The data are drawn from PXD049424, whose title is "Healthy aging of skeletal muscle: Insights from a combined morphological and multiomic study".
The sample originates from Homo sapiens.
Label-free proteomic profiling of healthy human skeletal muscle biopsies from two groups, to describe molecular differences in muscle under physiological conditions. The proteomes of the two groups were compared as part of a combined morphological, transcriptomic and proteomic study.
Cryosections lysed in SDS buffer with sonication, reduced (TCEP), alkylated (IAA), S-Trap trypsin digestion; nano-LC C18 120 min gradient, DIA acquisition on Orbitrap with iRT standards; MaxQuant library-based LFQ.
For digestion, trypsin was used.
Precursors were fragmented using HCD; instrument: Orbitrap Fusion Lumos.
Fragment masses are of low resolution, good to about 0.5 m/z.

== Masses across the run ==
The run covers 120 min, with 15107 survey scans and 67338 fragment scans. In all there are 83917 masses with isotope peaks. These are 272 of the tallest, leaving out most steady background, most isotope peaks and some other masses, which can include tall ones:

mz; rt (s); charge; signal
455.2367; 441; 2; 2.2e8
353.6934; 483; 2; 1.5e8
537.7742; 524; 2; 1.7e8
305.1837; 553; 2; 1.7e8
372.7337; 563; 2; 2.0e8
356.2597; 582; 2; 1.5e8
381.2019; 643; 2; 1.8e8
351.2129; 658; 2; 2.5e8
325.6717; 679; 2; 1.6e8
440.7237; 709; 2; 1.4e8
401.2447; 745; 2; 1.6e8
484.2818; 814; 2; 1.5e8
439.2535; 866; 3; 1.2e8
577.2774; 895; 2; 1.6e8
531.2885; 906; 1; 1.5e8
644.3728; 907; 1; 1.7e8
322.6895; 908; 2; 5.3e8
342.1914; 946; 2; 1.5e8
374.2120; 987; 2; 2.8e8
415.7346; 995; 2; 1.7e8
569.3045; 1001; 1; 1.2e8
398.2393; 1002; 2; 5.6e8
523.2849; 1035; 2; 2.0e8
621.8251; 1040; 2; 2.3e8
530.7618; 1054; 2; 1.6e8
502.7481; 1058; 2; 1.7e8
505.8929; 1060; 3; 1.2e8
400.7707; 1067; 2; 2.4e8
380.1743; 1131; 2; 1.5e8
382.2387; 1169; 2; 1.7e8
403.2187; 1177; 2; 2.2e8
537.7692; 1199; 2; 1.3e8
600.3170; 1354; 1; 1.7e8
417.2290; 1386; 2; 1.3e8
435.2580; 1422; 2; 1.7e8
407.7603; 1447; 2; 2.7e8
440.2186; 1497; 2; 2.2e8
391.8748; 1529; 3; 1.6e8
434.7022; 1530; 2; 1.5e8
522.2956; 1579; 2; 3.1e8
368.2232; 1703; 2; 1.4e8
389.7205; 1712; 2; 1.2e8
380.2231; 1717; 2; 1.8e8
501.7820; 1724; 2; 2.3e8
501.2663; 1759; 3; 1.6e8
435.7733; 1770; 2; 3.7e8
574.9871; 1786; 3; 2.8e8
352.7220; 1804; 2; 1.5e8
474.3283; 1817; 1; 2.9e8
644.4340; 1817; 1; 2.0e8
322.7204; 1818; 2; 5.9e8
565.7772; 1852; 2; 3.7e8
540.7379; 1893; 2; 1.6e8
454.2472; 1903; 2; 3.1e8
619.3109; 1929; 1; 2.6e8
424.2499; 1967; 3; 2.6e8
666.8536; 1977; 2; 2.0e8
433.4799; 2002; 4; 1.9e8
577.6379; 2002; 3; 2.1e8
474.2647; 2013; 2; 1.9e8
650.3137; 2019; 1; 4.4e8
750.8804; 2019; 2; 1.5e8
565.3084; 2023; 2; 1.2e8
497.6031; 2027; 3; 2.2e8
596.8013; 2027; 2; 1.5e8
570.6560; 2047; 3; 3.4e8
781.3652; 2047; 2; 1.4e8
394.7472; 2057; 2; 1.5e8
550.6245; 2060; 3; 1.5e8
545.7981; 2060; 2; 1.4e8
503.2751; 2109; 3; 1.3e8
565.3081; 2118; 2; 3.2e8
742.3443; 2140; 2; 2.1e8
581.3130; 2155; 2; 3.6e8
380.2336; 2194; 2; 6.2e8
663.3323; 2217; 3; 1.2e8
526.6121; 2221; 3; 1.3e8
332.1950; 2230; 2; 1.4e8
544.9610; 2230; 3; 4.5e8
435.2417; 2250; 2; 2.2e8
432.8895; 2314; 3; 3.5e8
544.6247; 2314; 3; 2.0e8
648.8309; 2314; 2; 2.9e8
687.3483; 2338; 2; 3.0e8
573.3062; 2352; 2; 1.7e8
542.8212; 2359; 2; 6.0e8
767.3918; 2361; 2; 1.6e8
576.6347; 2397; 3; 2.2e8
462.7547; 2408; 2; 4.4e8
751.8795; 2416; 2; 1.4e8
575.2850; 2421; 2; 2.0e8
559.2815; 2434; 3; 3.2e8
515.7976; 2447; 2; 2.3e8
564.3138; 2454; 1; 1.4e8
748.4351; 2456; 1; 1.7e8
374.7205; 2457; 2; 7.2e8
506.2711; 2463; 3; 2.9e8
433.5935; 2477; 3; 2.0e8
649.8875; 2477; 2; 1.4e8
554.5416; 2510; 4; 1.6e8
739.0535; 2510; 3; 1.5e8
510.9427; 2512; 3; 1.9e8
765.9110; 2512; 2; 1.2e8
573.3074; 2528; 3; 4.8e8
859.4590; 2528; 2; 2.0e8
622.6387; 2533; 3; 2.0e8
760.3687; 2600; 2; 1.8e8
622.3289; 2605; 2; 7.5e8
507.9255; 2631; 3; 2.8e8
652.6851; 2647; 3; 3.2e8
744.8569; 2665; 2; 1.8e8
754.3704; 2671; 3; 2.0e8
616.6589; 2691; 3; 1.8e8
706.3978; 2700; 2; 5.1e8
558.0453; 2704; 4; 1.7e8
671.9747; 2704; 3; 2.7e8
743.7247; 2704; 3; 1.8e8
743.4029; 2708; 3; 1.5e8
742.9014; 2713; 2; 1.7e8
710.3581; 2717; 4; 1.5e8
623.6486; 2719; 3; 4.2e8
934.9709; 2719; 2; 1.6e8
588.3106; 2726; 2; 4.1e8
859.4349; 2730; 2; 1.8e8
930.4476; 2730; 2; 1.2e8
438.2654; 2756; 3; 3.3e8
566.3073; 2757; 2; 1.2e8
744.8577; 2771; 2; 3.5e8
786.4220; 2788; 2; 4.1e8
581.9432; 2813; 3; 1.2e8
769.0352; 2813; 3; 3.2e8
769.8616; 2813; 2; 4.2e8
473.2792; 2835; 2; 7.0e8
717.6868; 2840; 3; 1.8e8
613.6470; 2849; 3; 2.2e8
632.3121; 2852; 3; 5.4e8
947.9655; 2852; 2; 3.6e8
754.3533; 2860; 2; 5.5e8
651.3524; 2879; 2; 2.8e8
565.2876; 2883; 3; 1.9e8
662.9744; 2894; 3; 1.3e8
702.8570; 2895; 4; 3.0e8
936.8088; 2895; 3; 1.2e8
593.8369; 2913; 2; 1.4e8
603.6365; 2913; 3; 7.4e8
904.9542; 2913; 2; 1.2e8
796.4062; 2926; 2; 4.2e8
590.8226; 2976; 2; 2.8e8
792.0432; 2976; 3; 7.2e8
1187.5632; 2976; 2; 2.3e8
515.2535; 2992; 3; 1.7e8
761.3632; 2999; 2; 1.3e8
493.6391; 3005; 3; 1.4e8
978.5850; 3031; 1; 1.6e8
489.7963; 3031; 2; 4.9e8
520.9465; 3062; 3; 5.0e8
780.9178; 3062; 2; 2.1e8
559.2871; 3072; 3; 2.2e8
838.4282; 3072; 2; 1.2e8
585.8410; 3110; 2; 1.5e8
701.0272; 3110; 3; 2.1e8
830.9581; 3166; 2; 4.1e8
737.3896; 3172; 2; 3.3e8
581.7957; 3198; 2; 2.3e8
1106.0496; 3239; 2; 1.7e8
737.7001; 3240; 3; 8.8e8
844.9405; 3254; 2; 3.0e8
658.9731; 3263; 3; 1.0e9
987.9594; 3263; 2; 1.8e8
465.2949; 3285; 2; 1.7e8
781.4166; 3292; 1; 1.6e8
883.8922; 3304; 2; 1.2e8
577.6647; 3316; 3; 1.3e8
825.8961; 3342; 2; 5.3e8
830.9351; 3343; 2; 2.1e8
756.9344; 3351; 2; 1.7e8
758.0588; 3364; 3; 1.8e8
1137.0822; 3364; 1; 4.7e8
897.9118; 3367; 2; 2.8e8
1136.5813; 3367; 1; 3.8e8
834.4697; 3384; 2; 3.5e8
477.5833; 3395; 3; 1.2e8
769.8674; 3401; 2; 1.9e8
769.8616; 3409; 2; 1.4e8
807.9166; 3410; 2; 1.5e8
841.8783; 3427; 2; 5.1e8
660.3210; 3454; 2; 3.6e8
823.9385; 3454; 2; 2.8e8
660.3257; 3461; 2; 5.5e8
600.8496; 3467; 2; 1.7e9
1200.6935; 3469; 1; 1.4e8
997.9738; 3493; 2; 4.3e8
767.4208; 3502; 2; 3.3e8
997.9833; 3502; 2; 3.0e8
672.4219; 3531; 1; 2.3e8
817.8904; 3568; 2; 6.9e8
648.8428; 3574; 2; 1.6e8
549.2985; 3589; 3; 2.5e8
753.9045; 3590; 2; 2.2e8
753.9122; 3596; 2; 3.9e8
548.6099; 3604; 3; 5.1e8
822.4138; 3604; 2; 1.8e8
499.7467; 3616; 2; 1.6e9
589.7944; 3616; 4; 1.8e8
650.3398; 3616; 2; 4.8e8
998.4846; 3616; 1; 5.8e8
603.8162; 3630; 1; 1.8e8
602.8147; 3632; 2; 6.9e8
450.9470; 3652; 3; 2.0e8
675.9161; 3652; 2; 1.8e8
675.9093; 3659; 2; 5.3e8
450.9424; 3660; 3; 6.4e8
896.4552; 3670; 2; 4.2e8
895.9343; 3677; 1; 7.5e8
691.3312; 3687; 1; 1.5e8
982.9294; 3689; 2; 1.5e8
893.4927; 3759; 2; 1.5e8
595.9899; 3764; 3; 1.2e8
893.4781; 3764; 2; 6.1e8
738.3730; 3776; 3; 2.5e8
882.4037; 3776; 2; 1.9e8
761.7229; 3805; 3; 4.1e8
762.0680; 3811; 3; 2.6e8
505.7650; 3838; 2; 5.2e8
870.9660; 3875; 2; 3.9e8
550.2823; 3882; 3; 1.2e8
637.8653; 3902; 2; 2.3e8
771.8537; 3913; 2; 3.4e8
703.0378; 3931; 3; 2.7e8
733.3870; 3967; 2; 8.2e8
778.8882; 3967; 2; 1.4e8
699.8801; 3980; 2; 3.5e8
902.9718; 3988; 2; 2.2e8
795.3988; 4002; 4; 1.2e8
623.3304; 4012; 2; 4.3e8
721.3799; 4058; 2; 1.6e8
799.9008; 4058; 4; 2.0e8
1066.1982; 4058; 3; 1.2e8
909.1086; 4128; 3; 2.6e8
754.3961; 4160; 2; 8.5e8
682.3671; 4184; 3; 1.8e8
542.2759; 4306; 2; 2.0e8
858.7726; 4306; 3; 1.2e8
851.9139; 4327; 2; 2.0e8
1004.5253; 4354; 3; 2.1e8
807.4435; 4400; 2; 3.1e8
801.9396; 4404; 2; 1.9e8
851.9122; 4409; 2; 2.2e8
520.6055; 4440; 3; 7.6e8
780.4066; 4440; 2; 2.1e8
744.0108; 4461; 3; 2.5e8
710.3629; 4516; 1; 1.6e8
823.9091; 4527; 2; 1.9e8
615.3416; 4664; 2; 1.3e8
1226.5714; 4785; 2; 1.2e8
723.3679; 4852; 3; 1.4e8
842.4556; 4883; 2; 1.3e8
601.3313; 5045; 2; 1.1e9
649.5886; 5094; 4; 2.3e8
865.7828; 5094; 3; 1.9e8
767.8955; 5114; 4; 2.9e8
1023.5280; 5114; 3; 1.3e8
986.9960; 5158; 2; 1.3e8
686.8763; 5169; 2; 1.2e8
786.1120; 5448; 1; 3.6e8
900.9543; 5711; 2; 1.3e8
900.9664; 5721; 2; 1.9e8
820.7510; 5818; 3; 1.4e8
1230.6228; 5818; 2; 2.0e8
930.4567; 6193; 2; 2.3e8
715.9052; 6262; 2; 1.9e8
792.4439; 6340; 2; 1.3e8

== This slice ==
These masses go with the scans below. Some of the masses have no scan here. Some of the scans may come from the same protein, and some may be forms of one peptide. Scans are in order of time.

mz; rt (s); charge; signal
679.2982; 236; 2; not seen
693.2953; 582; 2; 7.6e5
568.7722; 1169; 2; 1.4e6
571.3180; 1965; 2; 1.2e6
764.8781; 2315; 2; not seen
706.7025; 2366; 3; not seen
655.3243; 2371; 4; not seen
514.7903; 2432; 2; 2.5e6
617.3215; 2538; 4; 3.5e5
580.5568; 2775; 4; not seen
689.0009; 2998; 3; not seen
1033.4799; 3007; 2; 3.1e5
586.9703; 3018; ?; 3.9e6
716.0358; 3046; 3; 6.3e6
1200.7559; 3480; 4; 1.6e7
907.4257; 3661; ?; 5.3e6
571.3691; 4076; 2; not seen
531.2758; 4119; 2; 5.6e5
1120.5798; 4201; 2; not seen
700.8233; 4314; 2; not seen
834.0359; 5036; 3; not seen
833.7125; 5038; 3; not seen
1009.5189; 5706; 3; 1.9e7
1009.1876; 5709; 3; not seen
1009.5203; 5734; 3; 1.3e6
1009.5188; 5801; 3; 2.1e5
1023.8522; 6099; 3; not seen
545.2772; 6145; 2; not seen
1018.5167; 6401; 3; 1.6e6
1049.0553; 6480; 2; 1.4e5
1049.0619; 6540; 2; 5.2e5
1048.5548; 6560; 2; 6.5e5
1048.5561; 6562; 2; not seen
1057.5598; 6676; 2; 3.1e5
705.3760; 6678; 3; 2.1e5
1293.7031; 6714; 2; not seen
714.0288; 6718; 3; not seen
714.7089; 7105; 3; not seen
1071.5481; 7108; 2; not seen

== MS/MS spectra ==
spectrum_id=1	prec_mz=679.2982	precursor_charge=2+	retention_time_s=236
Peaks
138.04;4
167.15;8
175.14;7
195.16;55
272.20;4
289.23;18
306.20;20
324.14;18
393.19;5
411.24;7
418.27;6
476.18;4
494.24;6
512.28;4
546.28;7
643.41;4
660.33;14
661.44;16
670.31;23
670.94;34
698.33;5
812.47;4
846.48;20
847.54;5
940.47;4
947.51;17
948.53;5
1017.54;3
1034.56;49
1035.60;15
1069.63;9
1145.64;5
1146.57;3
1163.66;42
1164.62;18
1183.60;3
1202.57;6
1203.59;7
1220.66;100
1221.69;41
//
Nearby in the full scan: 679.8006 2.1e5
Peptide call: HGESTWNQENR
Assignment confidence: confident, 99%
Peaks accounted for:
1220.66 y(10)
195.16 b(2)
1034.56 y(8)
1163.66 y(9)
1221.69 y(10) M+1
846.48 y(6)
306.20 b(3)-H2O
289.23 y(2)
324.14 b(3)
1164.62 y(9) M+1
947.51 y(7)
1035.60 y(8) M+1
660.33 y(5)
1069.63 b(9)
167.15 a(2)
546.28 y(4)
175.14 y(1)
1203.59 y(10)-NH3
411.24 b(4)
494.24 b(5)-H2O
418.27 y(3)
1202.57 y(10)-H2O
393.19 b(4)-H2O
948.53 y(7) M+1
1145.64 y(9)-H2O
847.54 y(6) M+1
698.33 b(6)
812.47 b(7)
512.28 b(5)
940.47 b(8)
272.20 y(2)-NH3
643.41 y(5)-NH3
1183.60 b(10)
1017.54 y(8)-NH3

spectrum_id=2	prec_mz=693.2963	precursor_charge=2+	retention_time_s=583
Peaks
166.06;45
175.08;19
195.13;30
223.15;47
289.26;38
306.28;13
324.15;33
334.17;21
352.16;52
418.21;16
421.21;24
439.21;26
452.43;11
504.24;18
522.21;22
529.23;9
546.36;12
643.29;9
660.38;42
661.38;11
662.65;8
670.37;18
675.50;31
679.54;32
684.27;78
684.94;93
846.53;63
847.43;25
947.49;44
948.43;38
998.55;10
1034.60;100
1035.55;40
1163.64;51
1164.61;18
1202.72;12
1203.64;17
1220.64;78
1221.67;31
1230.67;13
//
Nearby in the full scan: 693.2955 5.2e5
Against scan 1, the neutral mass is about 28.00 Da heavier. Shared peaks include that scan's y(3), y(4), y(5), y(6), y(7), y(8), y(9) and y(10). Moved by the same mass: scan 1's b(2) to 223.15, b(3) to 352.16, b(4) to 439.21.
Peptide call: (+27.99)-HGESTWNQENR
Assignment confidence: probable, 90%
Peaks accounted for:
1034.60 y(8)
1220.64 y(10)
684.27 precursor-H2O²⁺
846.53 y(6)
352.16 b(3)
1163.64 y(9)
223.15 b(2)
166.06 b(1)
947.49 y(7)
660.38 y(5)
1035.55 y(8) M+1
289.26 y(2)
324.15 a(3)
1221.67 y(10) M+1
195.13 a(2)
439.21 b(4)
847.43 y(6) M+1
421.21 b(4)-H2O
522.21 b(5)-H2O
334.17 b(3)-H2O
175.08 y(1)
1164.61 y(9) M+1
1203.64 y(10)-NH3
418.21 y(3)
546.36 y(4)
661.38 y(5) M+1
643.29 y(5)-NH3
529.23 y(4)-NH3

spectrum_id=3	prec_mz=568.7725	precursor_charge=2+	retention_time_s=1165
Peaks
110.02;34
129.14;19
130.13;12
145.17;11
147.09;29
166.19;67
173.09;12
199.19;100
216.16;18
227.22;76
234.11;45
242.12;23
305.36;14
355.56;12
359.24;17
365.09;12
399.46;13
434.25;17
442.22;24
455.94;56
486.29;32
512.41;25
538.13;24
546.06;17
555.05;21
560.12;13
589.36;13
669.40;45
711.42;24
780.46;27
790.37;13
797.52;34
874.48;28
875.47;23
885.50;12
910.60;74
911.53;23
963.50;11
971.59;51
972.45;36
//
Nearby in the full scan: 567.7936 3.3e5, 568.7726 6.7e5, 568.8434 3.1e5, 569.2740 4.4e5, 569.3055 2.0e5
Peptide call: (+27.99)-HPYYNSISK
Assignment confidence: probable, 90%
Peaks accounted for:
166.19 b(1)
971.59 y(8)
234.11 y(2)
972.45 y(8) M+1
110.02 Imm-H
486.29 y(8)²⁺
147.09 y(1)
874.48 y(7)
711.42 y(6)
129.14 y(1)-H2O
216.16 y(2)-H2O
434.25 y(4)
560.12 precursor-H2O²⁺
790.37 b(6)
589.36 b(4)
885.50 b(7)-H2O

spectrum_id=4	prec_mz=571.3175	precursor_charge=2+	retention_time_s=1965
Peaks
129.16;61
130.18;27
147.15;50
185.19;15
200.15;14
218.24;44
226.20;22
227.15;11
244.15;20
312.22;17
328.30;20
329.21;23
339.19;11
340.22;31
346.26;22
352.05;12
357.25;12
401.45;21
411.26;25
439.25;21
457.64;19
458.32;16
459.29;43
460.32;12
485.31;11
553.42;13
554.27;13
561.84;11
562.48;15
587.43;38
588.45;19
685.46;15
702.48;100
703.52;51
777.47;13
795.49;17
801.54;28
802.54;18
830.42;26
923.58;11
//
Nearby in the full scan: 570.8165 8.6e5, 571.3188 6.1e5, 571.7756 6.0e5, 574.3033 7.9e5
Peptide call: KYFDEKIAK
Assignment confidence: confident, 98%
Peaks accounted for:
129.16 y(1)-H2O
147.15 y(1)
218.24 y(2)
459.29 y(4)
411.26 a(3)
439.25 b(3)
588.45 y(5)
562.48 precursor-H2O²⁺
685.46 y(6)-H2O
200.15 y(2)-H2O
460.32 y(4) M+1

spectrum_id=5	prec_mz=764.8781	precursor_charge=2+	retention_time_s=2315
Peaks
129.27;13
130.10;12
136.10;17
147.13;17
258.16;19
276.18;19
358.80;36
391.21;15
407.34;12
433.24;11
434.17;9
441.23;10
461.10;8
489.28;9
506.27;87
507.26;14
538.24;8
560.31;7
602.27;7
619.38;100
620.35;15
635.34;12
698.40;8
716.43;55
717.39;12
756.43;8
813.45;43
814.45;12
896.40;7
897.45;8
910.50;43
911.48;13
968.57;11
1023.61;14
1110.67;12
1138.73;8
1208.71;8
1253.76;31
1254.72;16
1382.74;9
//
Peptide call: RSFDIPPPPMDEK
Assignment confidence: confident, 99%
Peaks accounted for:
619.38 y(5) or b(5)
506.27 b(4)
716.43 y(6)
813.45 y(7)
910.50 y(8)
358.80 y(6)²⁺ or b(6)²⁺
1253.76 b(11)
276.18 y(2)
258.16 y(2)-H2O
147.13 y(1)
1254.72 b(11) M+1
391.21 y(3) or b(3)
1023.61 y(9)
507.26 b(4) M+1
911.48 y(8) M+1
129.27 a(1) or y(1)-H2O
717.39 y(6) M+1
1110.67 a(10)
407.34 y(7)²⁺ or b(7)²⁺
814.45 y(7) M+1
489.28 b(4)-NH3
1382.74 b(12)
1138.73 b(10) or y(10)

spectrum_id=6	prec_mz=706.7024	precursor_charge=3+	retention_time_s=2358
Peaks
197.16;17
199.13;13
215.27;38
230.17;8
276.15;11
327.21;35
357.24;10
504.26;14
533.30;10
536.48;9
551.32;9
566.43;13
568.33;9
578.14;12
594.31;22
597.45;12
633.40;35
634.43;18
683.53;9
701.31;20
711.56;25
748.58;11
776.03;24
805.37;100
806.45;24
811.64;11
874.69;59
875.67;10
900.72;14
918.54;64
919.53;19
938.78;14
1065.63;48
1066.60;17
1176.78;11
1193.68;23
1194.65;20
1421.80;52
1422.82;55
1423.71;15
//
Peptide call: ELKPTKPMQFLGDEETVR
Assignment confidence: confident, 99%
Peaks accounted for:
805.37 y(7)
918.54 y(8)
874.69 y(15)²⁺
1422.82 y(12) M+1
1421.80 y(12)
1065.63 y(9)
215.27 a(2)
633.40 y(5)
711.56 y(12)²⁺
806.45 y(7) M+1
1193.68 y(10)
1194.65 y(10) M+1
919.53 y(8) M+1
634.43 y(5) M+1
1066.60 y(9) M+1
504.26 y(4)
938.78 y(16)²⁺
597.45 y(10)²⁺
748.58 y(6)
357.24 y(3)-H2O
533.30 y(9)²⁺
551.32 y(14)³⁺ or b(5)-H2O

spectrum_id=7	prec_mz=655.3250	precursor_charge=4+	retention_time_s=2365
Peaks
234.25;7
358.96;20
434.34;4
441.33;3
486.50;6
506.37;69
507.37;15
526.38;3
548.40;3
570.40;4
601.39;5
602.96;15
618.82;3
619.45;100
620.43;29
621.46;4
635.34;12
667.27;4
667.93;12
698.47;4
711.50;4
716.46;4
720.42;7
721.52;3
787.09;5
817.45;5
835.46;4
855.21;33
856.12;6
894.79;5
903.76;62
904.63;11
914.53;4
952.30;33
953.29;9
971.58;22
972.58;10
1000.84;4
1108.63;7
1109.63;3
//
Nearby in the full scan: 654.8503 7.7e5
Compared with scan 3, this peptide measures about 1481.74 Da heavier. The peaks in common include that scan's y(2), y(4), y(6), y(8) and y(8)²⁺.
Peptide call: RSFDIPPPPMDEKHPYYNSISK
Assignment confidence: confident, 99%
Peaks accounted for:
619.45 b(5)
506.37 b(4)
903.76 y(15)²⁺
855.21 y(14)²⁺
952.30 y(16)²⁺
620.43 b(5) M+1
971.58 y(8)
358.96 b(6)²⁺
602.96 y(15)³⁺
507.37 b(4) M+1
635.34 y(16)³⁺
972.58 y(8) M+1
1108.63 y(9)
234.25 y(2)
486.50 y(8)²⁺
601.39 b(5)-H2O
698.47 b(6)-H2O
711.50 y(6)
716.46 b(6)
434.34 y(4)
1000.84 y(17)²⁺
1109.63 y(9) M+1
548.40 y(5)

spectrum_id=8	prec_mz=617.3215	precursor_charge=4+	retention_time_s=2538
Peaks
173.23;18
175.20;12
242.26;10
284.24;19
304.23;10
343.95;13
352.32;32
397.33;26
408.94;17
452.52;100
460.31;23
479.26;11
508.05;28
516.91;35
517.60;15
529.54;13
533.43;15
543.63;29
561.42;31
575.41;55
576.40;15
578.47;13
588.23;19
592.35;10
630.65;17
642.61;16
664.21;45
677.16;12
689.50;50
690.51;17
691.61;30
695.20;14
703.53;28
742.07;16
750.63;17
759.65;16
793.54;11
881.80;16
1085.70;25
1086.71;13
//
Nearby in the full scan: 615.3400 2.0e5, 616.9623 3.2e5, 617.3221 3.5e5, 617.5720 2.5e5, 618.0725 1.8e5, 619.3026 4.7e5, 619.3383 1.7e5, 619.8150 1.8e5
Peptide call: RYAGLKPGELPTC(+47.98)ESLKDTIAR
Assignment confidence: probable, 85%
Peaks accounted for:
452.52 y(8)²⁺
575.41 y(5)
689.50 b(6)
516.91 y(9)²⁺
352.32 y(6)²⁺
561.42 b(5)
691.61 y(12)²⁺
543.63 b(10)²⁺
703.53 y(6)
1085.70 b(10)
460.31 y(4)
690.51 b(6) M+1
408.94 y(7)²⁺
642.61 b(12)²⁺
533.43 a(5)
576.40 y(5) M+1
1086.71 b(10) M+1
175.20 y(1)
479.26 b(13)³⁺

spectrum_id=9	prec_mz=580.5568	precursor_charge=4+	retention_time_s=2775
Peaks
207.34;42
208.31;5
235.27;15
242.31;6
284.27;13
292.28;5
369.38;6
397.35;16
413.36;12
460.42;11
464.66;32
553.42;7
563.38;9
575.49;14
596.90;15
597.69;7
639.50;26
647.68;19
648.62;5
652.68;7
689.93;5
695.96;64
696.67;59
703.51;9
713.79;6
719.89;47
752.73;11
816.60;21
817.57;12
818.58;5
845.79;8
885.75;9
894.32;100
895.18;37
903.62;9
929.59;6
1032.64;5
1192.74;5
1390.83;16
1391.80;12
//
Relative to scan 8, the neutral mass is about 147.06 Da lighter. The peaks in common include that scan's y(4), y(5) and y(6).
Peptide call: YAGLKPGELPTC(+57.02)ESLKDTIAR
Assignment confidence: confident, 99%
Peaks accounted for:
894.32 y(16)²⁺
695.96 y(12)²⁺
207.34 a(2)
464.66 y(12)³⁺
816.60 y(7)
647.68 y(11)²⁺
1390.83 y(12)
596.90 y(10)²⁺
235.27 b(2)
575.49 y(5)
1391.80 y(12) M+1
817.57 y(7) M+1
752.73 y(13)²⁺ or b(14)²⁺
460.42 y(4)
903.62 y(8)
703.51 y(6)
845.79 y(15)²⁺
929.59 b(9)
1192.74 y(10)
1032.64 y(9)
292.28 b(3)

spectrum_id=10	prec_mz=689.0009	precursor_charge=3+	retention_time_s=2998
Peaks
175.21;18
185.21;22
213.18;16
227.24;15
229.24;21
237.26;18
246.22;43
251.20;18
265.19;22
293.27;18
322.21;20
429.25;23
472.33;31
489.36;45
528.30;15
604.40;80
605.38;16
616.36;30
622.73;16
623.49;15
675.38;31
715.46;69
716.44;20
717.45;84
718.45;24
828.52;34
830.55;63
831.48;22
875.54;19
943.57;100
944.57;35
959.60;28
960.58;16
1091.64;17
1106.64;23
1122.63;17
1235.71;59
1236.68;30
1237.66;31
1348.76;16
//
Peptide call: RAEDGSVIDYELIDQDAR
Assignment confidence: confident, 99%
Peaks accounted for:
943.57 b(9)
717.45 y(6)
604.40 y(5)
715.46 b(7)
830.55 y(7)
1235.71 b(11)
489.36 y(4)
246.22 y(2)
944.57 b(9) M+1
828.52 b(8)
1237.66 y(10)
472.33 b(4) or b(9)²⁺
1236.68 b(11) M+1
616.36 b(6)
959.60 y(8)
718.45 y(6) M+1
1106.64 b(10)
831.48 y(7) M+1
265.19 b(5)²⁺
229.24 y(2)-NH3
716.44 b(7) M+1
175.21 y(1)
1122.63 y(9)
1348.76 b(12)
960.58 y(8) M+1
605.38 y(5) M+1

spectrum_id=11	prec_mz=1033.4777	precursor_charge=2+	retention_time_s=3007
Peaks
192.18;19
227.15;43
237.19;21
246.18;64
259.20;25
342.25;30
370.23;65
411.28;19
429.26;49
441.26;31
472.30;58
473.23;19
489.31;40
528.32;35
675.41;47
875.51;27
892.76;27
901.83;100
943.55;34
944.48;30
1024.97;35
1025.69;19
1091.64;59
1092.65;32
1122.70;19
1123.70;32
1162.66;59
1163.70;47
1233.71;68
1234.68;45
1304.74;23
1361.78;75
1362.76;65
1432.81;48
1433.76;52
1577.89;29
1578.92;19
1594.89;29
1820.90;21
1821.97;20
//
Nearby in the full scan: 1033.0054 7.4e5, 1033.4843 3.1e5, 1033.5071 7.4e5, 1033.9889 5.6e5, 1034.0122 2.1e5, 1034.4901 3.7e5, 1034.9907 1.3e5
Peptide call: unassigned

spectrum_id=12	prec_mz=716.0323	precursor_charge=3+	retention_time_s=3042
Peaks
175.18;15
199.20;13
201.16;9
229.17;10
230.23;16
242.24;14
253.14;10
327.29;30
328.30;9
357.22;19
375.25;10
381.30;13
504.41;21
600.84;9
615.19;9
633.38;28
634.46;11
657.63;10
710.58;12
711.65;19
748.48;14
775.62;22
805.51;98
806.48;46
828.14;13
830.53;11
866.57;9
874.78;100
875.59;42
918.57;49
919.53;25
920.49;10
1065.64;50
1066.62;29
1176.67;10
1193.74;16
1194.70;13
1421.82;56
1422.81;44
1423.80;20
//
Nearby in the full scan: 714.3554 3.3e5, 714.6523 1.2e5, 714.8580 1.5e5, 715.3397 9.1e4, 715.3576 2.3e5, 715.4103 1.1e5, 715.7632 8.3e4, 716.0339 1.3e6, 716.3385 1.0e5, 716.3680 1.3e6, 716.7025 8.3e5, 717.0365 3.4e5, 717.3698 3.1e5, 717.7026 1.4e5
Peptide call: ELK(+27.99)PTKPMQFLGDEETVR
Assignment confidence: possible, 45%
Also possible: (+27.99)-ELKPTKPMQFLGDEETVR (unlikely, 25%)
The fragments leave the site open.
Fragments explained for the first candidate:
874.78 y(15)²⁺
805.51 y(7)
1421.82 y(12)
1065.64 y(9)
918.57 y(8)
806.48 y(7) M+1
1422.81 y(12) M+1
1066.62 y(9) M+1
633.38 y(5)
919.53 y(8) M+1
775.62 y(13)²⁺
504.41 y(4)
711.65 y(12)²⁺
1193.74 y(10)
175.18 y(1)
748.48 y(6)
381.30 b(3)-H2O
1194.70 y(10) M+1
634.46 y(5) M+1
375.25 y(3)
1176.67 y(10)-NH3
615.19 b(10)²⁺

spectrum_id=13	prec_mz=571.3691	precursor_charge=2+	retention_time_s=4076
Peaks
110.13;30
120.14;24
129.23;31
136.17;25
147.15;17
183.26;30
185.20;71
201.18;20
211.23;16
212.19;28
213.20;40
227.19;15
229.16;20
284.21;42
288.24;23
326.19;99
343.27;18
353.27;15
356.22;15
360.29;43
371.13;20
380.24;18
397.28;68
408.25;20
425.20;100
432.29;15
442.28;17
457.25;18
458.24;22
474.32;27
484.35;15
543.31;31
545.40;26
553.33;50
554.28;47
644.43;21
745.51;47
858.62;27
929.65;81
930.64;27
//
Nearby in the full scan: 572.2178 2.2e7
Peptide call: VIALTVLASVR
Assignment confidence: confident, 99%
Peaks accounted for:
929.65 y(9)
185.20 a(2)
397.28 b(4)
745.51 y(7)
284.21 b(3)
213.20 b(2)
930.64 y(9) M+1
858.62 y(8)
545.40 y(5)
644.43 y(6)
343.27 y(3)-H2O
432.29 y(4)

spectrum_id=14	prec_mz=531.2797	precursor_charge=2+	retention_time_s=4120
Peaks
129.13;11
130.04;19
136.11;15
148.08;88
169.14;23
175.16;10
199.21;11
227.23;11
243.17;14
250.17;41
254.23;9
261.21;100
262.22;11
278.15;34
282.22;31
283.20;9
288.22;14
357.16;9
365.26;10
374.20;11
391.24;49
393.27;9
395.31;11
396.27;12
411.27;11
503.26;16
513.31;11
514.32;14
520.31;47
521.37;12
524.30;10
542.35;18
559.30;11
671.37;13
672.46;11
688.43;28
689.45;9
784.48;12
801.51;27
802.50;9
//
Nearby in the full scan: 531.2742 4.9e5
Peptide call: NYLEPAILE
Assignment confidence: confident, 99%
Peaks accounted for:
261.21 y(2)
148.08 y(1)
391.24 b(3)
520.31 b(4)
250.17 a(2)
278.15 b(2)
688.43 b(6)
801.51 b(7)
130.04 y(1)-H2O
542.35 y(5)
503.26 b(4)-NH3
136.11 Imm-Y
243.17 y(2)-H2O
671.37 y(6)
521.37 b(4) M+1
784.48 y(7)
374.20 b(3)-NH3 or y(3)
524.30 y(5)-H2O
802.50 b(7) M+1
689.45 b(6) M+1

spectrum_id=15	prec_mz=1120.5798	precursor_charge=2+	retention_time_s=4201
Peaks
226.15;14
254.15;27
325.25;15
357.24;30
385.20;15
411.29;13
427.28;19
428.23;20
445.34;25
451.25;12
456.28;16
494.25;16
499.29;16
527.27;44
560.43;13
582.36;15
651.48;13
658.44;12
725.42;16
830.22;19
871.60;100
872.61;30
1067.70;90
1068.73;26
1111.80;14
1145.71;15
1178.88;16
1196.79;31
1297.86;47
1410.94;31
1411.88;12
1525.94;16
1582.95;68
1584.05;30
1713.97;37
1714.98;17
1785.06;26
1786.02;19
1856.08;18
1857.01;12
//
Peptide call: GPVMAAMGDLTEPVPTLDLGKK
Assignment confidence: probable, 90%
Peaks accounted for:
871.60 y(8)
1067.70 y(10)
1582.95 y(15)
1297.86 y(12)
527.27 b(6)
1713.97 y(16)
1196.79 y(11)
1410.94 y(13)
872.61 y(8) M+1
1584.05 y(15) M+1
357.24 a(4)
254.15 b(3)
1785.06 y(17)
1068.73 y(10) M+1
445.34 y(4)
428.23 a(5)
427.28 y(4)-H2O
1786.02 y(17) M+1
1856.08 y(18)
1714.98 y(16) M+1
499.29 a(6)
1525.94 y(14)
456.28 b(5)
385.20 b(4)
1111.80 precursor-H2O²⁺
226.15 a(3)
560.43 y(5)
658.44 b(7)
1411.88 y(13) M+1
1857.01 y(18) M+1

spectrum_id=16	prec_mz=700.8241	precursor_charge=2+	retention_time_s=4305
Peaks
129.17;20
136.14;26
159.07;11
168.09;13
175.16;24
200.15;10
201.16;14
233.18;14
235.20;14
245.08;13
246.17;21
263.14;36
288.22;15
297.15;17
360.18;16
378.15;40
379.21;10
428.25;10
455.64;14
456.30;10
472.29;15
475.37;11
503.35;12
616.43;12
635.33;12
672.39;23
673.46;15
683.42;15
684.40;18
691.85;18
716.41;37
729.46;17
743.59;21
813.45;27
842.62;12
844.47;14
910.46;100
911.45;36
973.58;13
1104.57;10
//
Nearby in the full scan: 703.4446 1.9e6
Peptide call: (+27.99)-SFDIPPPPMDEK
Assignment confidence: unlikely, 30%
Also possible: S(+27.99)FDIPPPPMDEK (unlikely, 5%)
The fragments leave the site open.
Fragments explained for the first candidate:
910.46 y(8)
378.15 b(3)
716.41 y(6)
263.14 b(2)
911.45 y(8) M+1
813.45 y(7)
129.17 y(1)-H2O
691.85 precursor-H2O²⁺
360.18 b(3)-H2O
235.20 a(2)
245.08 b(2)-H2O
379.21 b(3) M+1

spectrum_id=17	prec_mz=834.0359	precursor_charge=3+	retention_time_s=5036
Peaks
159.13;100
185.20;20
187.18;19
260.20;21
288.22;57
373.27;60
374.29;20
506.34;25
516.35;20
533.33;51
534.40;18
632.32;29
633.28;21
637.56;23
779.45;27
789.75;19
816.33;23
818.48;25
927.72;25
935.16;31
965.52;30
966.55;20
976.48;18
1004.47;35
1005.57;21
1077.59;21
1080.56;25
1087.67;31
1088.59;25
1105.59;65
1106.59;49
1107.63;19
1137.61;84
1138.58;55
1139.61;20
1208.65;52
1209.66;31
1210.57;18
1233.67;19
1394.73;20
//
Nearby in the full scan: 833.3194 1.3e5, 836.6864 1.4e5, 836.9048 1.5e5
Peptide call: DSFRPSAGWTWAGDWFVC(+57.02)PEK picked at isotope +1
Assignment confidence: likely, 80%
Peaks accounted for:
159.13 Imm-W
1137.61 y(9)
1105.59 b(10)
373.27 y(3)
1138.58 y(9) M+1
1208.65 y(10)
533.33 y(4)
1106.59 b(10) M+1
1004.47 b(9)
1209.66 y(10) M+1
965.52 y(7)
632.32 y(5)
779.45 y(6)
506.34 b(4)
1080.56 y(8)
818.48 b(8)
637.56 b(11)-H2O²⁺
1077.59 a(10)
1005.57 b(9) M+1
516.35 y(4)-NH3
966.55 y(7) M+1
1394.73 y(11)
185.20 b(2)-H2O
374.29 y(3) M+1
187.18 y(3)²⁺
976.48 a(9)
534.40 y(4) M+1

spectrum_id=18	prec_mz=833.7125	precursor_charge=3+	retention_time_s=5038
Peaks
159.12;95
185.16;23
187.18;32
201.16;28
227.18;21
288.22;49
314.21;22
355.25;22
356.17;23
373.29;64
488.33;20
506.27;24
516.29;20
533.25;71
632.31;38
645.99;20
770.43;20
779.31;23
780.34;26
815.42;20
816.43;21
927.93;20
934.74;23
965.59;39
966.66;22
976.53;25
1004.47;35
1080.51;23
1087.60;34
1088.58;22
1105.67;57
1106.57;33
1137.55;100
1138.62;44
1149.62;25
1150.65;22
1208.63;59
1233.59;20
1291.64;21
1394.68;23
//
Peptide call: DSFRPSAGWTWAGDWFVC(+57.02)PEK
Assignment confidence: confident, 99%
Peaks accounted for:
1137.55 y(9)
159.12 Imm-W
533.25 y(4)
373.29 y(3)
1208.63 y(10)
1105.67 b(10)
1138.62 y(9) M+1
965.59 y(7)
632.31 y(5)
1004.47 b(9)
1106.57 b(10) M+1
187.18 y(3)²⁺
976.53 a(9)
506.27 b(4)
185.16 b(2)-H2O
934.74 b(16)²⁺
356.17 y(3)-NH3
1394.68 y(11)
1080.51 y(8)
779.31 y(6)
966.66 y(7) M+1
355.25 y(3)-H2O
1291.64 b(11)
516.29 y(4)-NH3
488.33 b(4)-H2O

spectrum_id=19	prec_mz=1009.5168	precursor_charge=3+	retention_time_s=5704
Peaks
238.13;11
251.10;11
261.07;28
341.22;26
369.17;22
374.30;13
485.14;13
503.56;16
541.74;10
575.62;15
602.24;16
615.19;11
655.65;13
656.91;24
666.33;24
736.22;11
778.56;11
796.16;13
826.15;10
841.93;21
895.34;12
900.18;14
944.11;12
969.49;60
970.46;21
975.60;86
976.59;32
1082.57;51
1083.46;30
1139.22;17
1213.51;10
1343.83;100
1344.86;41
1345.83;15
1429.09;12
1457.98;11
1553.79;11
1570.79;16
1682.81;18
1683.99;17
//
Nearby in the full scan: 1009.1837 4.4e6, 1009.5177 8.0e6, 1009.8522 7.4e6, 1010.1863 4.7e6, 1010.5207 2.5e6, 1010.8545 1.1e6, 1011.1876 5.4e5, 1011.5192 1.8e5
Peptide call: HLEGMSDQAIMELNLPTGIPIVYELNK picked at isotope +1
Assignment confidence: probable, 85%
Peaks accounted for:
1343.83 y(12)
975.60 y(8)
969.49 b(9) or b(18)²⁺
1082.57 b(10)
1344.86 y(12) M+1
976.59 y(8) M+1
1083.46 b(10) M+1
261.07 y(2)
666.33 y(5)
841.93 b(15)²⁺
1682.81 b(15)
1570.79 y(14)
374.30 y(3)
251.10 b(2)
541.74 b(10)²⁺
1213.51 b(11)

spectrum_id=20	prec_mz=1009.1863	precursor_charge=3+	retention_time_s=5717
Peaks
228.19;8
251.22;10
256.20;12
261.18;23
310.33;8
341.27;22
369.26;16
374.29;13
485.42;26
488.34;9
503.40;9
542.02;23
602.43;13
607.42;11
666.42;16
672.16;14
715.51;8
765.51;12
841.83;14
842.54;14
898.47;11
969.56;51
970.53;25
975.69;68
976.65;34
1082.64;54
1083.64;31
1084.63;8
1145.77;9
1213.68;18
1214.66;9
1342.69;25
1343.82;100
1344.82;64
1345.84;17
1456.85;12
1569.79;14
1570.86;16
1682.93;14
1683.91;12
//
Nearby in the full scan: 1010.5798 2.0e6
Peptide call: HLEGMSDQAIMELNLPTGIPIVYELNK
Assignment confidence: confident, 99%
Peaks accounted for:
1343.82 y(12)
975.69 y(8)
1344.82 y(12) M+1
1082.64 b(10)
969.56 b(18)²⁺ or b(9)
976.65 y(8) M+1
1083.64 b(10) M+1
485.42 b(9)²⁺ or y(4)-H2O
1342.69 b(12)
542.02 b(10)²⁺
261.18 y(2)
1213.68 b(11)
666.42 y(5)
1570.86 y(14)
1682.93 b(15)
672.16 b(12)²⁺
1569.79 b(14)
374.29 y(3)
1683.91 b(15) M+1
765.51 y(6)
1456.85 y(13)
898.47 b(8)
607.42 b(11)²⁺
251.22 b(2)
1214.66 b(11) M+1
1145.77 y(10)
488.34 y(8)²⁺
503.40 y(4)

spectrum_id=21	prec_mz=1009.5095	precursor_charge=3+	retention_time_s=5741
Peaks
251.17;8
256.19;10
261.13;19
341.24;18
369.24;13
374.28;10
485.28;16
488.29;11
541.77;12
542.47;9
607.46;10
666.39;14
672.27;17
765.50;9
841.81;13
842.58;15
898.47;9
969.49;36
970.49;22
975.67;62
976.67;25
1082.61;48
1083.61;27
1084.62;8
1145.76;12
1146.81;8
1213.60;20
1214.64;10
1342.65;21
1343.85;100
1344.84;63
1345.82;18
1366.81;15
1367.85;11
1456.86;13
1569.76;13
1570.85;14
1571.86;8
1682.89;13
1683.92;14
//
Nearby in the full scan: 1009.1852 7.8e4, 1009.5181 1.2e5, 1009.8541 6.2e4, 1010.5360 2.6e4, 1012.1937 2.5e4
Peptide call: HLEGMSDQAIMELNLPTGIPIVYELNK picked at isotope +1
Assignment confidence: probable, 85%
Also possible: HLEGMSDQAIMELN(+0.98)LPTGIPIVYELNK (unlikely, 5%)
Fragments explained for the first candidate:
1343.85 y(12)
1344.84 y(12) M+1
975.67 y(8)
1082.61 b(10)
969.49 b(9) or b(18)²⁺
1083.61 b(10) M+1
976.67 y(8) M+1
1342.65 b(12)
1213.60 b(11)
261.13 y(2)
672.27 b(12)²⁺ or y(12)²⁺
485.28 b(9)²⁺ or y(4)-H2O
842.58 y(15)²⁺
666.39 y(5)
1570.85 y(14)
1683.92 b(15) M+1
1569.76 b(14)
1682.89 b(15)
1456.86 y(13)
541.77 b(10)²⁺
1145.76 y(10)
488.29 y(8)²⁺
607.46 b(11)²⁺
374.28 y(3)
1214.64 b(11) M+1
765.50 y(6)
898.47 b(8)
251.17 b(2)
1571.86 y(14) M+1
1146.81 y(10) M+1

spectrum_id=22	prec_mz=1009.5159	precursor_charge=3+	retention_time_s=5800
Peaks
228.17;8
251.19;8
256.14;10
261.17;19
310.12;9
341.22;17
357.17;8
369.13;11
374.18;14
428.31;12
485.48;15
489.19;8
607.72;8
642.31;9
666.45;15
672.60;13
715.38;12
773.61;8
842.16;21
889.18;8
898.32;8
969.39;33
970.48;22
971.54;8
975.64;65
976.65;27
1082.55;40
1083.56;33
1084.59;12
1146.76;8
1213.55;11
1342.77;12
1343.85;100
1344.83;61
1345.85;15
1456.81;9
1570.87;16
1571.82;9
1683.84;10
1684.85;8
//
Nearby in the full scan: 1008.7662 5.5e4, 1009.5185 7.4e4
Relative to scan 20, this peptide measures about 0.99 Da heavier. Shared peaks include scan 20's b(11)²⁺, b(12), y(2), y(3), y(5), y(8), y(12) and y(13).
Peptide call: HLEGMSDQAIMELN(+0.98)LPTGIPIVYELNK
Assignment confidence: possible, 60%
Also possible: HLEGMSDQAIMELNLPTGIPIVYELNK picked at isotope +1 (unlikely, 35%)
Fragments explained for the first candidate:
1343.85 y(12)
975.64 y(8)
1344.83 y(12) M+1
1082.55 b(10)
1083.56 b(10) M+1
969.39 b(9)
976.65 y(8) M+1
970.48 b(9) M+1
261.17 y(2)
1570.87 b(14)
485.48 b(9)²⁺
666.45 y(5)
374.18 y(3)
672.60 y(12)²⁺
1342.77 b(12)
1213.55 b(11)
1683.84 b(15)
1571.82 b(14) M+1
1456.81 y(13)
607.72 b(11)²⁺
898.32 b(8)
357.17 y(3)-NH3
1684.85 b(15) M+1
251.19 b(2)

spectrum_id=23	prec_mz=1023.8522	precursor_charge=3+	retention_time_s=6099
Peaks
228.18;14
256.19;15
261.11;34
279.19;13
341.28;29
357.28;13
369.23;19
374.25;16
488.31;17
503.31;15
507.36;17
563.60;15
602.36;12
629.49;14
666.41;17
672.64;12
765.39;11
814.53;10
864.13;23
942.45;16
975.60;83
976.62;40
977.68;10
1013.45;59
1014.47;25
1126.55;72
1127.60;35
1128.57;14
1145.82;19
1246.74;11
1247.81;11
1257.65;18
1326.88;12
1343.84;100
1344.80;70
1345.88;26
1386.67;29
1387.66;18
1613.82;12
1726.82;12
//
Compared with scan 20, the neutral mass is about 44.00 Da heavier. Recurring here: that scan's y(3), y(4), y(5), y(6), y(8), y(8)²⁺, y(10) and y(12). Moved by the same mass, divided by the ion's charge: scan 20's b(8) to 942.45, b(10) to 1126.55, b(11) to 1257.65, b(11)²⁺ to 629.49, b(12) to 1386.67.
Peptide call: (+27.99)-HLEGM(+15.99)SDQAIMELNLPTGIPIVYELNK
Assignment confidence: possible, 55%
Peaks accounted for:
1343.84 y(12)
975.60 y(8)
1126.55 b(10)
1344.80 y(12) M+1
1013.45 b(9)
976.62 y(8) M+1
1127.60 b(10) M+1
261.11 y(2)
1386.67 b(12)
1014.47 b(9) M+1
864.13 b(15)²⁺
1145.82 y(10)
1387.66 b(12) M+1
1257.65 b(11)
666.41 y(5)
507.36 b(9)²⁺
488.31 y(8)²⁺
374.25 y(3)
942.45 b(8)
503.31 y(4)
629.49 b(11)²⁺
357.28 y(3)-NH3
279.19 b(2)
1326.88 y(12)-NH3
672.64 y(12)²⁺
1613.82 b(14)
1726.82 b(15)
765.39 y(6)
1246.74 y(11)

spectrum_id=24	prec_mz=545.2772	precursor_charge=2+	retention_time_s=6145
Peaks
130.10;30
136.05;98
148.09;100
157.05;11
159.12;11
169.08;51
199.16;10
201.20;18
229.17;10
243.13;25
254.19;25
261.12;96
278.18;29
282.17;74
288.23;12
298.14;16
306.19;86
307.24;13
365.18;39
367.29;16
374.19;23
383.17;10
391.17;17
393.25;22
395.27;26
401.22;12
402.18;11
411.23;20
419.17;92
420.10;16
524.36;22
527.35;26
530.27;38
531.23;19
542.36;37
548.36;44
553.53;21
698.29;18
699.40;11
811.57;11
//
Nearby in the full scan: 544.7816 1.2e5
Against scan 14, this peptide measures about 27.99 Da heavier. Recurring here: that scan's y(1), y(2) and y(5). Shifted by that mass: that scan's b(2) to 306.19, b(3) to 419.17, b(4) to 548.36.
Peptide call: (+27.99)-NYLEPAILE
Assignment confidence: possible, 60%
Peaks accounted for:
148.09 y(1)
136.05 Imm-Y
261.12 y(2)
419.17 b(3)
306.19 b(2)
548.36 b(4)
530.27 b(4)-H2O
542.36 y(5)
278.18 a(2)
243.13 y(2)-H2O
374.19 y(3)
524.36 y(5)-H2O
698.29 b(6)-H2O
391.17 a(3)
420.10 b(3) M+1
288.23 b(2)-H2O
401.22 b(3)-H2O
811.57 b(7)-H2O

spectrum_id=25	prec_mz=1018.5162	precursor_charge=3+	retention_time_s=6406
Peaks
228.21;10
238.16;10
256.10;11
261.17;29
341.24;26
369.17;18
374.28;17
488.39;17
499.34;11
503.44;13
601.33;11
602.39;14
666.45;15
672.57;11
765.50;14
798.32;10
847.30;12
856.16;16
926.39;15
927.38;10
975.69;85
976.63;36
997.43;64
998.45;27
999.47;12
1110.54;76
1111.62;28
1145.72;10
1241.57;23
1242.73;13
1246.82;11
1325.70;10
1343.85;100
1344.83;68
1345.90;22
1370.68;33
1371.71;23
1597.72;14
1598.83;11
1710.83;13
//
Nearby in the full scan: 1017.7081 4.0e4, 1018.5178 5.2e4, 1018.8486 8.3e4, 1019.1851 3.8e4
Peptide call: (+27.99)-HLEGMSDQAIMELNLPTGIPIVYELNK
Assignment confidence: possible, 45%
Also possible: HLEGMS(+27.99)DQAIMELNLPTGIPIVYELNK (unlikely, 15%)
The fragments leave the site open.
Fragments explained for the first candidate:
1343.85 y(12)
975.69 y(8)
1110.54 b(10)
1344.83 y(12) M+1
997.43 b(9)
976.63 y(8) M+1
1370.68 b(12)
261.17 y(2)
1111.62 b(10) M+1
998.45 b(9) M+1
1371.71 b(12) M+1
1241.57 b(11)
488.39 y(8)²⁺
374.28 y(3)
856.16 b(15)²⁺
926.39 b(8)
666.45 y(5)
1597.72 b(14)
765.50 y(6)
503.44 y(4)
1710.83 b(15)
1242.73 b(11) M+1
1598.83 b(14) M+1
1246.82 y(11)
672.57 y(12)²⁺
499.34 b(9)²⁺
798.32 b(7)
1145.72 y(10)
1325.70 y(12)-H2O
927.38 b(8) M+1

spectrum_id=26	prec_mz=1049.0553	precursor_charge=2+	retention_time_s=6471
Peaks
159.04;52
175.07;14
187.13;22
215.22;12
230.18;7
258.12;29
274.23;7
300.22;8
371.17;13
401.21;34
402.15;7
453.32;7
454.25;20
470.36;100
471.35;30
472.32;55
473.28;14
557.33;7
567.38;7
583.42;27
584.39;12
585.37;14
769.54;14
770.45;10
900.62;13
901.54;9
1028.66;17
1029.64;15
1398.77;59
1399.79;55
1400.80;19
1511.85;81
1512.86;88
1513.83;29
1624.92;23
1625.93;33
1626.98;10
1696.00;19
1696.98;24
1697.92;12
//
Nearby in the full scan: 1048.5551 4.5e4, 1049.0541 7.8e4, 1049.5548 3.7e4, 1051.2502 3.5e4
Peptide call: unidentified

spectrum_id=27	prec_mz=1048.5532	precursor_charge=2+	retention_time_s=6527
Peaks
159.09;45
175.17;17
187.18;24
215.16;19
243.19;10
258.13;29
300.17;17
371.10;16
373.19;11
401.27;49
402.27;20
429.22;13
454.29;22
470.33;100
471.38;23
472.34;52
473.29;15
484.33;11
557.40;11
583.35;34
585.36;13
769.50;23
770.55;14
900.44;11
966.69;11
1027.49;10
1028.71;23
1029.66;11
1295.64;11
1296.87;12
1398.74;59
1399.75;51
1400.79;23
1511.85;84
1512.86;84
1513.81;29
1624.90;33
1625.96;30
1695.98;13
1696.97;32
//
Peptide call: TLWAILD(-18.01)GTDQMWLPVVR
Assignment confidence: unlikely, 35%
Also possible: TLWAILDGTD(-18.01)QMWLPVVR (unlikely, 35%); TLWAILDGT(-18.01)DQMWLPVVR (unlikely, 20%)
The fragments leave the site open.
Fragments explained for the first candidate:
470.33 y(4)
1511.85 y(13)
1512.86 y(13) M+1
1398.74 y(12)
472.34 b(4)
1399.75 y(12) M+1
401.27 b(3)
159.09 Imm-W
583.35 y(5)
1624.90 y(14)
1625.96 y(14) M+1
1513.81 b(13)
187.18 a(2)
1028.71 y(8)
769.50 y(6)
471.38 y(4) M+1
454.29 b(4)-H2O
215.16 b(2)
175.17 y(1)
473.29 b(4) M+1
770.55 y(6) M+1
1695.98 y(15)
585.36 b(5)
900.44 y(7)
557.40 a(5)
1029.66 y(8) M+1
373.19 a(3) or y(3)

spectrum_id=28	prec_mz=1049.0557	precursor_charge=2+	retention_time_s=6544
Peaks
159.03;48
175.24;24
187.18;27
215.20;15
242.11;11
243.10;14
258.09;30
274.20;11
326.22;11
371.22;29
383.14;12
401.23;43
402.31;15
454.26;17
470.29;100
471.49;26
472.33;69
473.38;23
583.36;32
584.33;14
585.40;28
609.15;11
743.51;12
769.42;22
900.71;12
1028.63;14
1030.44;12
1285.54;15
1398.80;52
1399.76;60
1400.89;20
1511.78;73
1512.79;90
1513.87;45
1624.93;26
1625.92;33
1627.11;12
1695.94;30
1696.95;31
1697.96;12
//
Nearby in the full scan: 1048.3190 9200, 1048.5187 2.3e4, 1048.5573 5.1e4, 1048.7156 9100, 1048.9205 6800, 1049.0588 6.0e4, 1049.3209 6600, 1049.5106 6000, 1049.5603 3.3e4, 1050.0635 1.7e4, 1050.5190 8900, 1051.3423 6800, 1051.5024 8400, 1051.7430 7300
Peptide call: unassigned

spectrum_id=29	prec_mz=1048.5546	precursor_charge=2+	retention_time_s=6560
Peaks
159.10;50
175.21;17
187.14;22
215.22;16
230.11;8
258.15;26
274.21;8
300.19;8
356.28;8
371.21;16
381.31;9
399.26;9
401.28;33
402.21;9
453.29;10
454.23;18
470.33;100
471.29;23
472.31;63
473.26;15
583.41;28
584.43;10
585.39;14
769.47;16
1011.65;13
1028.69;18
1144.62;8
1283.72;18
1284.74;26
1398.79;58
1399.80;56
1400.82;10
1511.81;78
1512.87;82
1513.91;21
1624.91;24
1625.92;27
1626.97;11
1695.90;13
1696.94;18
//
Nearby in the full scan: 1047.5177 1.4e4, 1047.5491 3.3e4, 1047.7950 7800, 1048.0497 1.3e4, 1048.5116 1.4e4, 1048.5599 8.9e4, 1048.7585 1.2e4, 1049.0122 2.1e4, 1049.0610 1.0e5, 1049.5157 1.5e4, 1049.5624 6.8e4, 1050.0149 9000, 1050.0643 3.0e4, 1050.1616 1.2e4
Peptide call: TLWAILDGTD(-18.01)QMWLPVVR
Assignment confidence: possible, 50%
Also possible: TLWAILDGT(-18.01)DQMWLPVVR (unlikely, 30%); TLWAILD(-18.01)GTDQMWLPVVR (unlikely, 10%)
The fragments leave the site open.
Fragments explained for the first candidate:
470.33 y(4)
1512.87 y(13) M+1
1511.81 y(13)
472.31 b(4)
1398.79 y(12)
1399.80 y(12) M+1
159.10 Imm-W
401.28 b(3)
583.41 y(5)
1625.92 y(14) M+1
1624.91 y(14)
471.29 y(4) M+1
187.14 a(2)
1283.72 y(11)
1028.69 y(8)
454.23 b(4)-H2O
175.21 y(1)
769.47 y(6)
215.22 b(2)
473.26 b(4) M+1
585.39 b(5)
1011.65 y(8)-NH3
1695.90 y(15)
453.29 y(4)-NH3
584.43 y(5) M+1
402.21 b(3) M+1
274.21 y(2)
356.28 y(3)-NH3

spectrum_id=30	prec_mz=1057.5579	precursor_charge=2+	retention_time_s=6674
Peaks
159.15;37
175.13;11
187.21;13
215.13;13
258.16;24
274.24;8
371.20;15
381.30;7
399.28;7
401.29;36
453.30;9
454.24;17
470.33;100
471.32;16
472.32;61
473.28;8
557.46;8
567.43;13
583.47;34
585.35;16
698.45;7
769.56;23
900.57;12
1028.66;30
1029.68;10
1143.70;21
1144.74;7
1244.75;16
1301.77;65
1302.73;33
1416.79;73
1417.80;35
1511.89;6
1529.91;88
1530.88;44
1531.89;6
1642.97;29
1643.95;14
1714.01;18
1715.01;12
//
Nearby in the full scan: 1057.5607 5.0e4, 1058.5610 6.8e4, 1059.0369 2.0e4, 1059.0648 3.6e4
Peptide call: TLWAILDGTDQMWLPVVR
Assignment confidence: confident, 99%
Peaks accounted for:
470.33 y(4)
1529.91 y(13)
1416.79 y(12)
1301.77 y(11)
472.32 b(4)
1530.88 y(13) M+1
159.15 Imm-W
401.29 b(3)
1417.80 y(12) M+1
583.47 y(5)
1302.73 y(11) M+1
1028.66 y(8)
1642.97 y(14)
769.56 y(6)
1143.70 y(9)
1714.01 y(15)
454.24 b(4)-H2O
585.35 b(5)
471.32 y(4) M+1
1244.75 y(10)
1643.95 y(14) M+1
215.13 b(2)
567.43 b(5)-H2O
187.21 a(2)
1715.01 y(15) M+1
900.57 y(7)
175.13 y(1)
1029.68 y(8) M+1
453.30 y(4)-NH3
473.28 b(4) M+1
274.24 y(2)
557.46 a(5)
698.45 b(6)
1144.74 y(9) M+1
1511.89 y(13)-H2O

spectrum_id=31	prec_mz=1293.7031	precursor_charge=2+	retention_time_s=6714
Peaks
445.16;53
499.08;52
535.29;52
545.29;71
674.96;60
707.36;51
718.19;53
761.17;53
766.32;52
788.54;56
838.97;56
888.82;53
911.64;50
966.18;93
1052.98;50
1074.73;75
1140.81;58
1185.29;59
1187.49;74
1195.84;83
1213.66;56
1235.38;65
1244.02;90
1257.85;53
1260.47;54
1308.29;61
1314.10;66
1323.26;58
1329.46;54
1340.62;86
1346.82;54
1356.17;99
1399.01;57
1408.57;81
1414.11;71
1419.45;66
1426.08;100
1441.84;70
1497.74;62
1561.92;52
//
Peptide call: no reliable match

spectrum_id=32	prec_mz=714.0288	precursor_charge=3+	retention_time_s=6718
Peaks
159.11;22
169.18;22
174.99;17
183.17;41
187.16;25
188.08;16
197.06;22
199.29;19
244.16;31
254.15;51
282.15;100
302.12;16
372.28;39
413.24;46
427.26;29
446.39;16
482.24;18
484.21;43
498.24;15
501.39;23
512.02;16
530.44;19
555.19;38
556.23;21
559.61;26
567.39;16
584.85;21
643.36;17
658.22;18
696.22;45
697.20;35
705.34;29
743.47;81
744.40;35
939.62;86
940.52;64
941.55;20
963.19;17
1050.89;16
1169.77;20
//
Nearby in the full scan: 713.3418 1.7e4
Peptide call: (+27.99)-GPVMAAMGDLTEPVPTLDLGK
Assignment confidence: probable, 90%
Peaks accounted for:
282.15 b(3)
939.62 y(9)
743.47 y(7)
940.52 y(9) M+1
254.15 a(3)
413.24 b(4)
484.21 b(5)
183.17 b(2)
372.28 y(7)²⁺ or b(8)²⁺
555.19 b(6)
744.40 y(7) M+1
187.16 y(2)-NH3
159.11 y(3)²⁺
1169.77 y(11)

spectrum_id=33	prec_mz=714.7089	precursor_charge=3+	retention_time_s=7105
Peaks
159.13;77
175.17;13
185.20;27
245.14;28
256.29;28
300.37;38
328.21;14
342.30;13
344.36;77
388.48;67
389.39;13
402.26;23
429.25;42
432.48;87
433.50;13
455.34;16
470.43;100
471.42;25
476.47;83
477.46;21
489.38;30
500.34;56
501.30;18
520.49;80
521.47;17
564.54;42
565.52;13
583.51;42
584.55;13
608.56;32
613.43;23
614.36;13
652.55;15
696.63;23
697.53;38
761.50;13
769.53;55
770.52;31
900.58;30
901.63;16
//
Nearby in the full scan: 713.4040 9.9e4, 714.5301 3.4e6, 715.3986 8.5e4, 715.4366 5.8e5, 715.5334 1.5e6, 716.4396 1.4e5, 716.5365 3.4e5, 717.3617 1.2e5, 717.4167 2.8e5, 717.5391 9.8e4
Peptide call: (+27.99)-TLWAILDGTDQMWLPVVR
Assignment confidence: possible, 40%
Peaks accounted for:
470.43 y(4)
159.13 Imm-W
500.34 b(4) or b(9)²⁺
769.53 y(6)
429.25 b(3)
583.51 y(5)
770.52 y(6) M+1
900.58 y(7)
256.29 y(2)-H2O
471.42 y(4) M+1
613.43 b(5)
901.63 y(7) M+1
584.55 y(5) M+1
175.17 y(1)

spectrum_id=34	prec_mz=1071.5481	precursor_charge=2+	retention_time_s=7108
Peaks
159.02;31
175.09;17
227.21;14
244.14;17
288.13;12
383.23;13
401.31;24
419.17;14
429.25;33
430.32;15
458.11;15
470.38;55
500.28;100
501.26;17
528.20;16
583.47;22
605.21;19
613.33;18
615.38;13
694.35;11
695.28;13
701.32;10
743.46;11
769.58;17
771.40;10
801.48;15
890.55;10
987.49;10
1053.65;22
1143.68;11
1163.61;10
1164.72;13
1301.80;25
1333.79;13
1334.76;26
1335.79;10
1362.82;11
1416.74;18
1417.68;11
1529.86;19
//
Compared with scan 30, this peptide measures about 27.98 Da heavier. The peaks in common include that scan's y(1), y(4), y(5), y(6), y(9), y(11), y(12) and y(13). Shifted by that mass: scan 30's b(3) to 429.25, b(4) to 500.28, b(5) to 613.33.
Peptide call: (+27.99)-TLWAILDGTDQMWLPVVR
Assignment confidence: probable, 85%
Peaks accounted for:
500.28 b(4)
470.38 y(4)
429.25 b(3)
159.02 Imm-W
1301.80 y(11)
401.31 a(3)
583.47 y(5)
1529.86 y(13)
1416.74 y(12)
613.33 b(5)
769.58 y(6)
175.09 y(1)
501.26 b(4) M+1
1143.68 y(9)
1417.68 y(12) M+1

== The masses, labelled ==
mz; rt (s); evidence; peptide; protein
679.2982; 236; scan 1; HGESTWNQENR; PGAM2
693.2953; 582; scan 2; (+27.99)-HGESTWNQENR; PGAM2
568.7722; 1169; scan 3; (+27.99)-HPYYNSISK; PGAM2
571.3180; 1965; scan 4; KYFDEKIAK; BDH1
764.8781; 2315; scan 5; RSFDIPPPPMDEK; PGAM2
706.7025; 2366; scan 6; ELKPTKPMQFLGDEETVR; PGAM2
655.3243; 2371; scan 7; RSFDIPPPPMDEKHPYYNSISK; PGAM2
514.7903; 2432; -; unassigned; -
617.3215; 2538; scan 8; RYAGLKPGELPTC(+47.98)ESLKDTIAR; PGAM2
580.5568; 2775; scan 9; YAGLKPGELPTC(+57.02)ESLKDTIAR; PGAM2
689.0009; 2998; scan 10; RAEDGSVIDYELIDQDAR; ANXA2
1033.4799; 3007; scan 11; unassigned; -
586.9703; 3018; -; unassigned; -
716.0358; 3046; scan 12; ELK(+27.99)PTKPMQFLGDEETVR (only a guess); PGAM2, if the peptide is right
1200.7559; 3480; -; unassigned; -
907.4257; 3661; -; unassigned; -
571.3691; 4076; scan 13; VIALTVLASVR; PHKG1
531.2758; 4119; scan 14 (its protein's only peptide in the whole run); NYLEPAILE; ATP2A2 (rests on one peptide)
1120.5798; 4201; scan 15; GPVMAAMGDLTEPVPTLDLGKK; MYOZ3
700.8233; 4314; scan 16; (+27.99)-SFDIPPPPMDEK (only a guess); PGAM2, if the peptide is right
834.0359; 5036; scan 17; DSFRPSAGWTWAGDWFVC(+57.02)PEK picked at isotope +1 (uncertain); DYSF, if the peptide is right
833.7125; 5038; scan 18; DSFRPSAGWTWAGDWFVC(+57.02)PEK; DYSF
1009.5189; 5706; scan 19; HLEGMSDQAIMELNLPTGIPIVYELNK picked at isotope +1; PGAM2
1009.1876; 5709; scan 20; HLEGMSDQAIMELNLPTGIPIVYELNK; PGAM2
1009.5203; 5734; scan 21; HLEGMSDQAIMELNLPTGIPIVYELNK picked at isotope +1 (modification uncertain); PGAM2
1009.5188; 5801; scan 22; HLEGMSDQAIMELN(+0.98)LPTGIPIVYELNK (modification uncertain); PGAM2
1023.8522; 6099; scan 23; (+27.99)-HLEGM(+15.99)SDQAIMELNLPTGIPIVYELNK (uncertain); PGAM2, if the peptide is right
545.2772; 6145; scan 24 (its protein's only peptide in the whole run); (+27.99)-NYLEPAILE (uncertain); ATP2A2, if the peptide is right (rests on one peptide)
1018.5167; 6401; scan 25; (+27.99)-HLEGMSDQAIMELNLPTGIPIVYELNK (only a guess); PGAM2, if the peptide is right
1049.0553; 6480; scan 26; unassigned; -
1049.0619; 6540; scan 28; unassigned; -
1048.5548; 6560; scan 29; TLWAILDGTD(-18.01)QMWLPVVR (site uncertain); PGAM2
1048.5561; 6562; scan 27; TLWAILD(-18.01)GTDQMWLPVVR (site uncertain); PGAM2
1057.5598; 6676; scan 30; TLWAILDGTDQMWLPVVR; PGAM2
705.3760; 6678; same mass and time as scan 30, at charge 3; TLWAILDGTDQMWLPVVR; PGAM2
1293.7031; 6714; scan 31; unassigned; -
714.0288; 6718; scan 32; (+27.99)-GPVMAAMGDLTEPVPTLDLGK; MYOZ3
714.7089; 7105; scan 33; (+27.99)-TLWAILDGTDQMWLPVVR (only a guess); PGAM2, if the peptide is right
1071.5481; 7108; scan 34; (+27.99)-TLWAILDGTDQMWLPVVR; PGAM2

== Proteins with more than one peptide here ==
- Scans 1, 2, 3, 5, 6, 7, 8, 9, 19, 20, 21, 22, 27, 29, 30 and 34: 9 peptides of Phosphoglycerate mutase 2 (PGAM2, P15259). These scans cover residues 11-21, 66-83, 117-138, 141-162 and 196-240 of its 253 residues. Scans 12, 16, 23, 25 and 33 may belong here too.
- Scans 15 and 32: 2 peptides of Myozenin-3 (MYOZ3, Q8TDC0). These scans cover residues 8-29 of its 251 residues.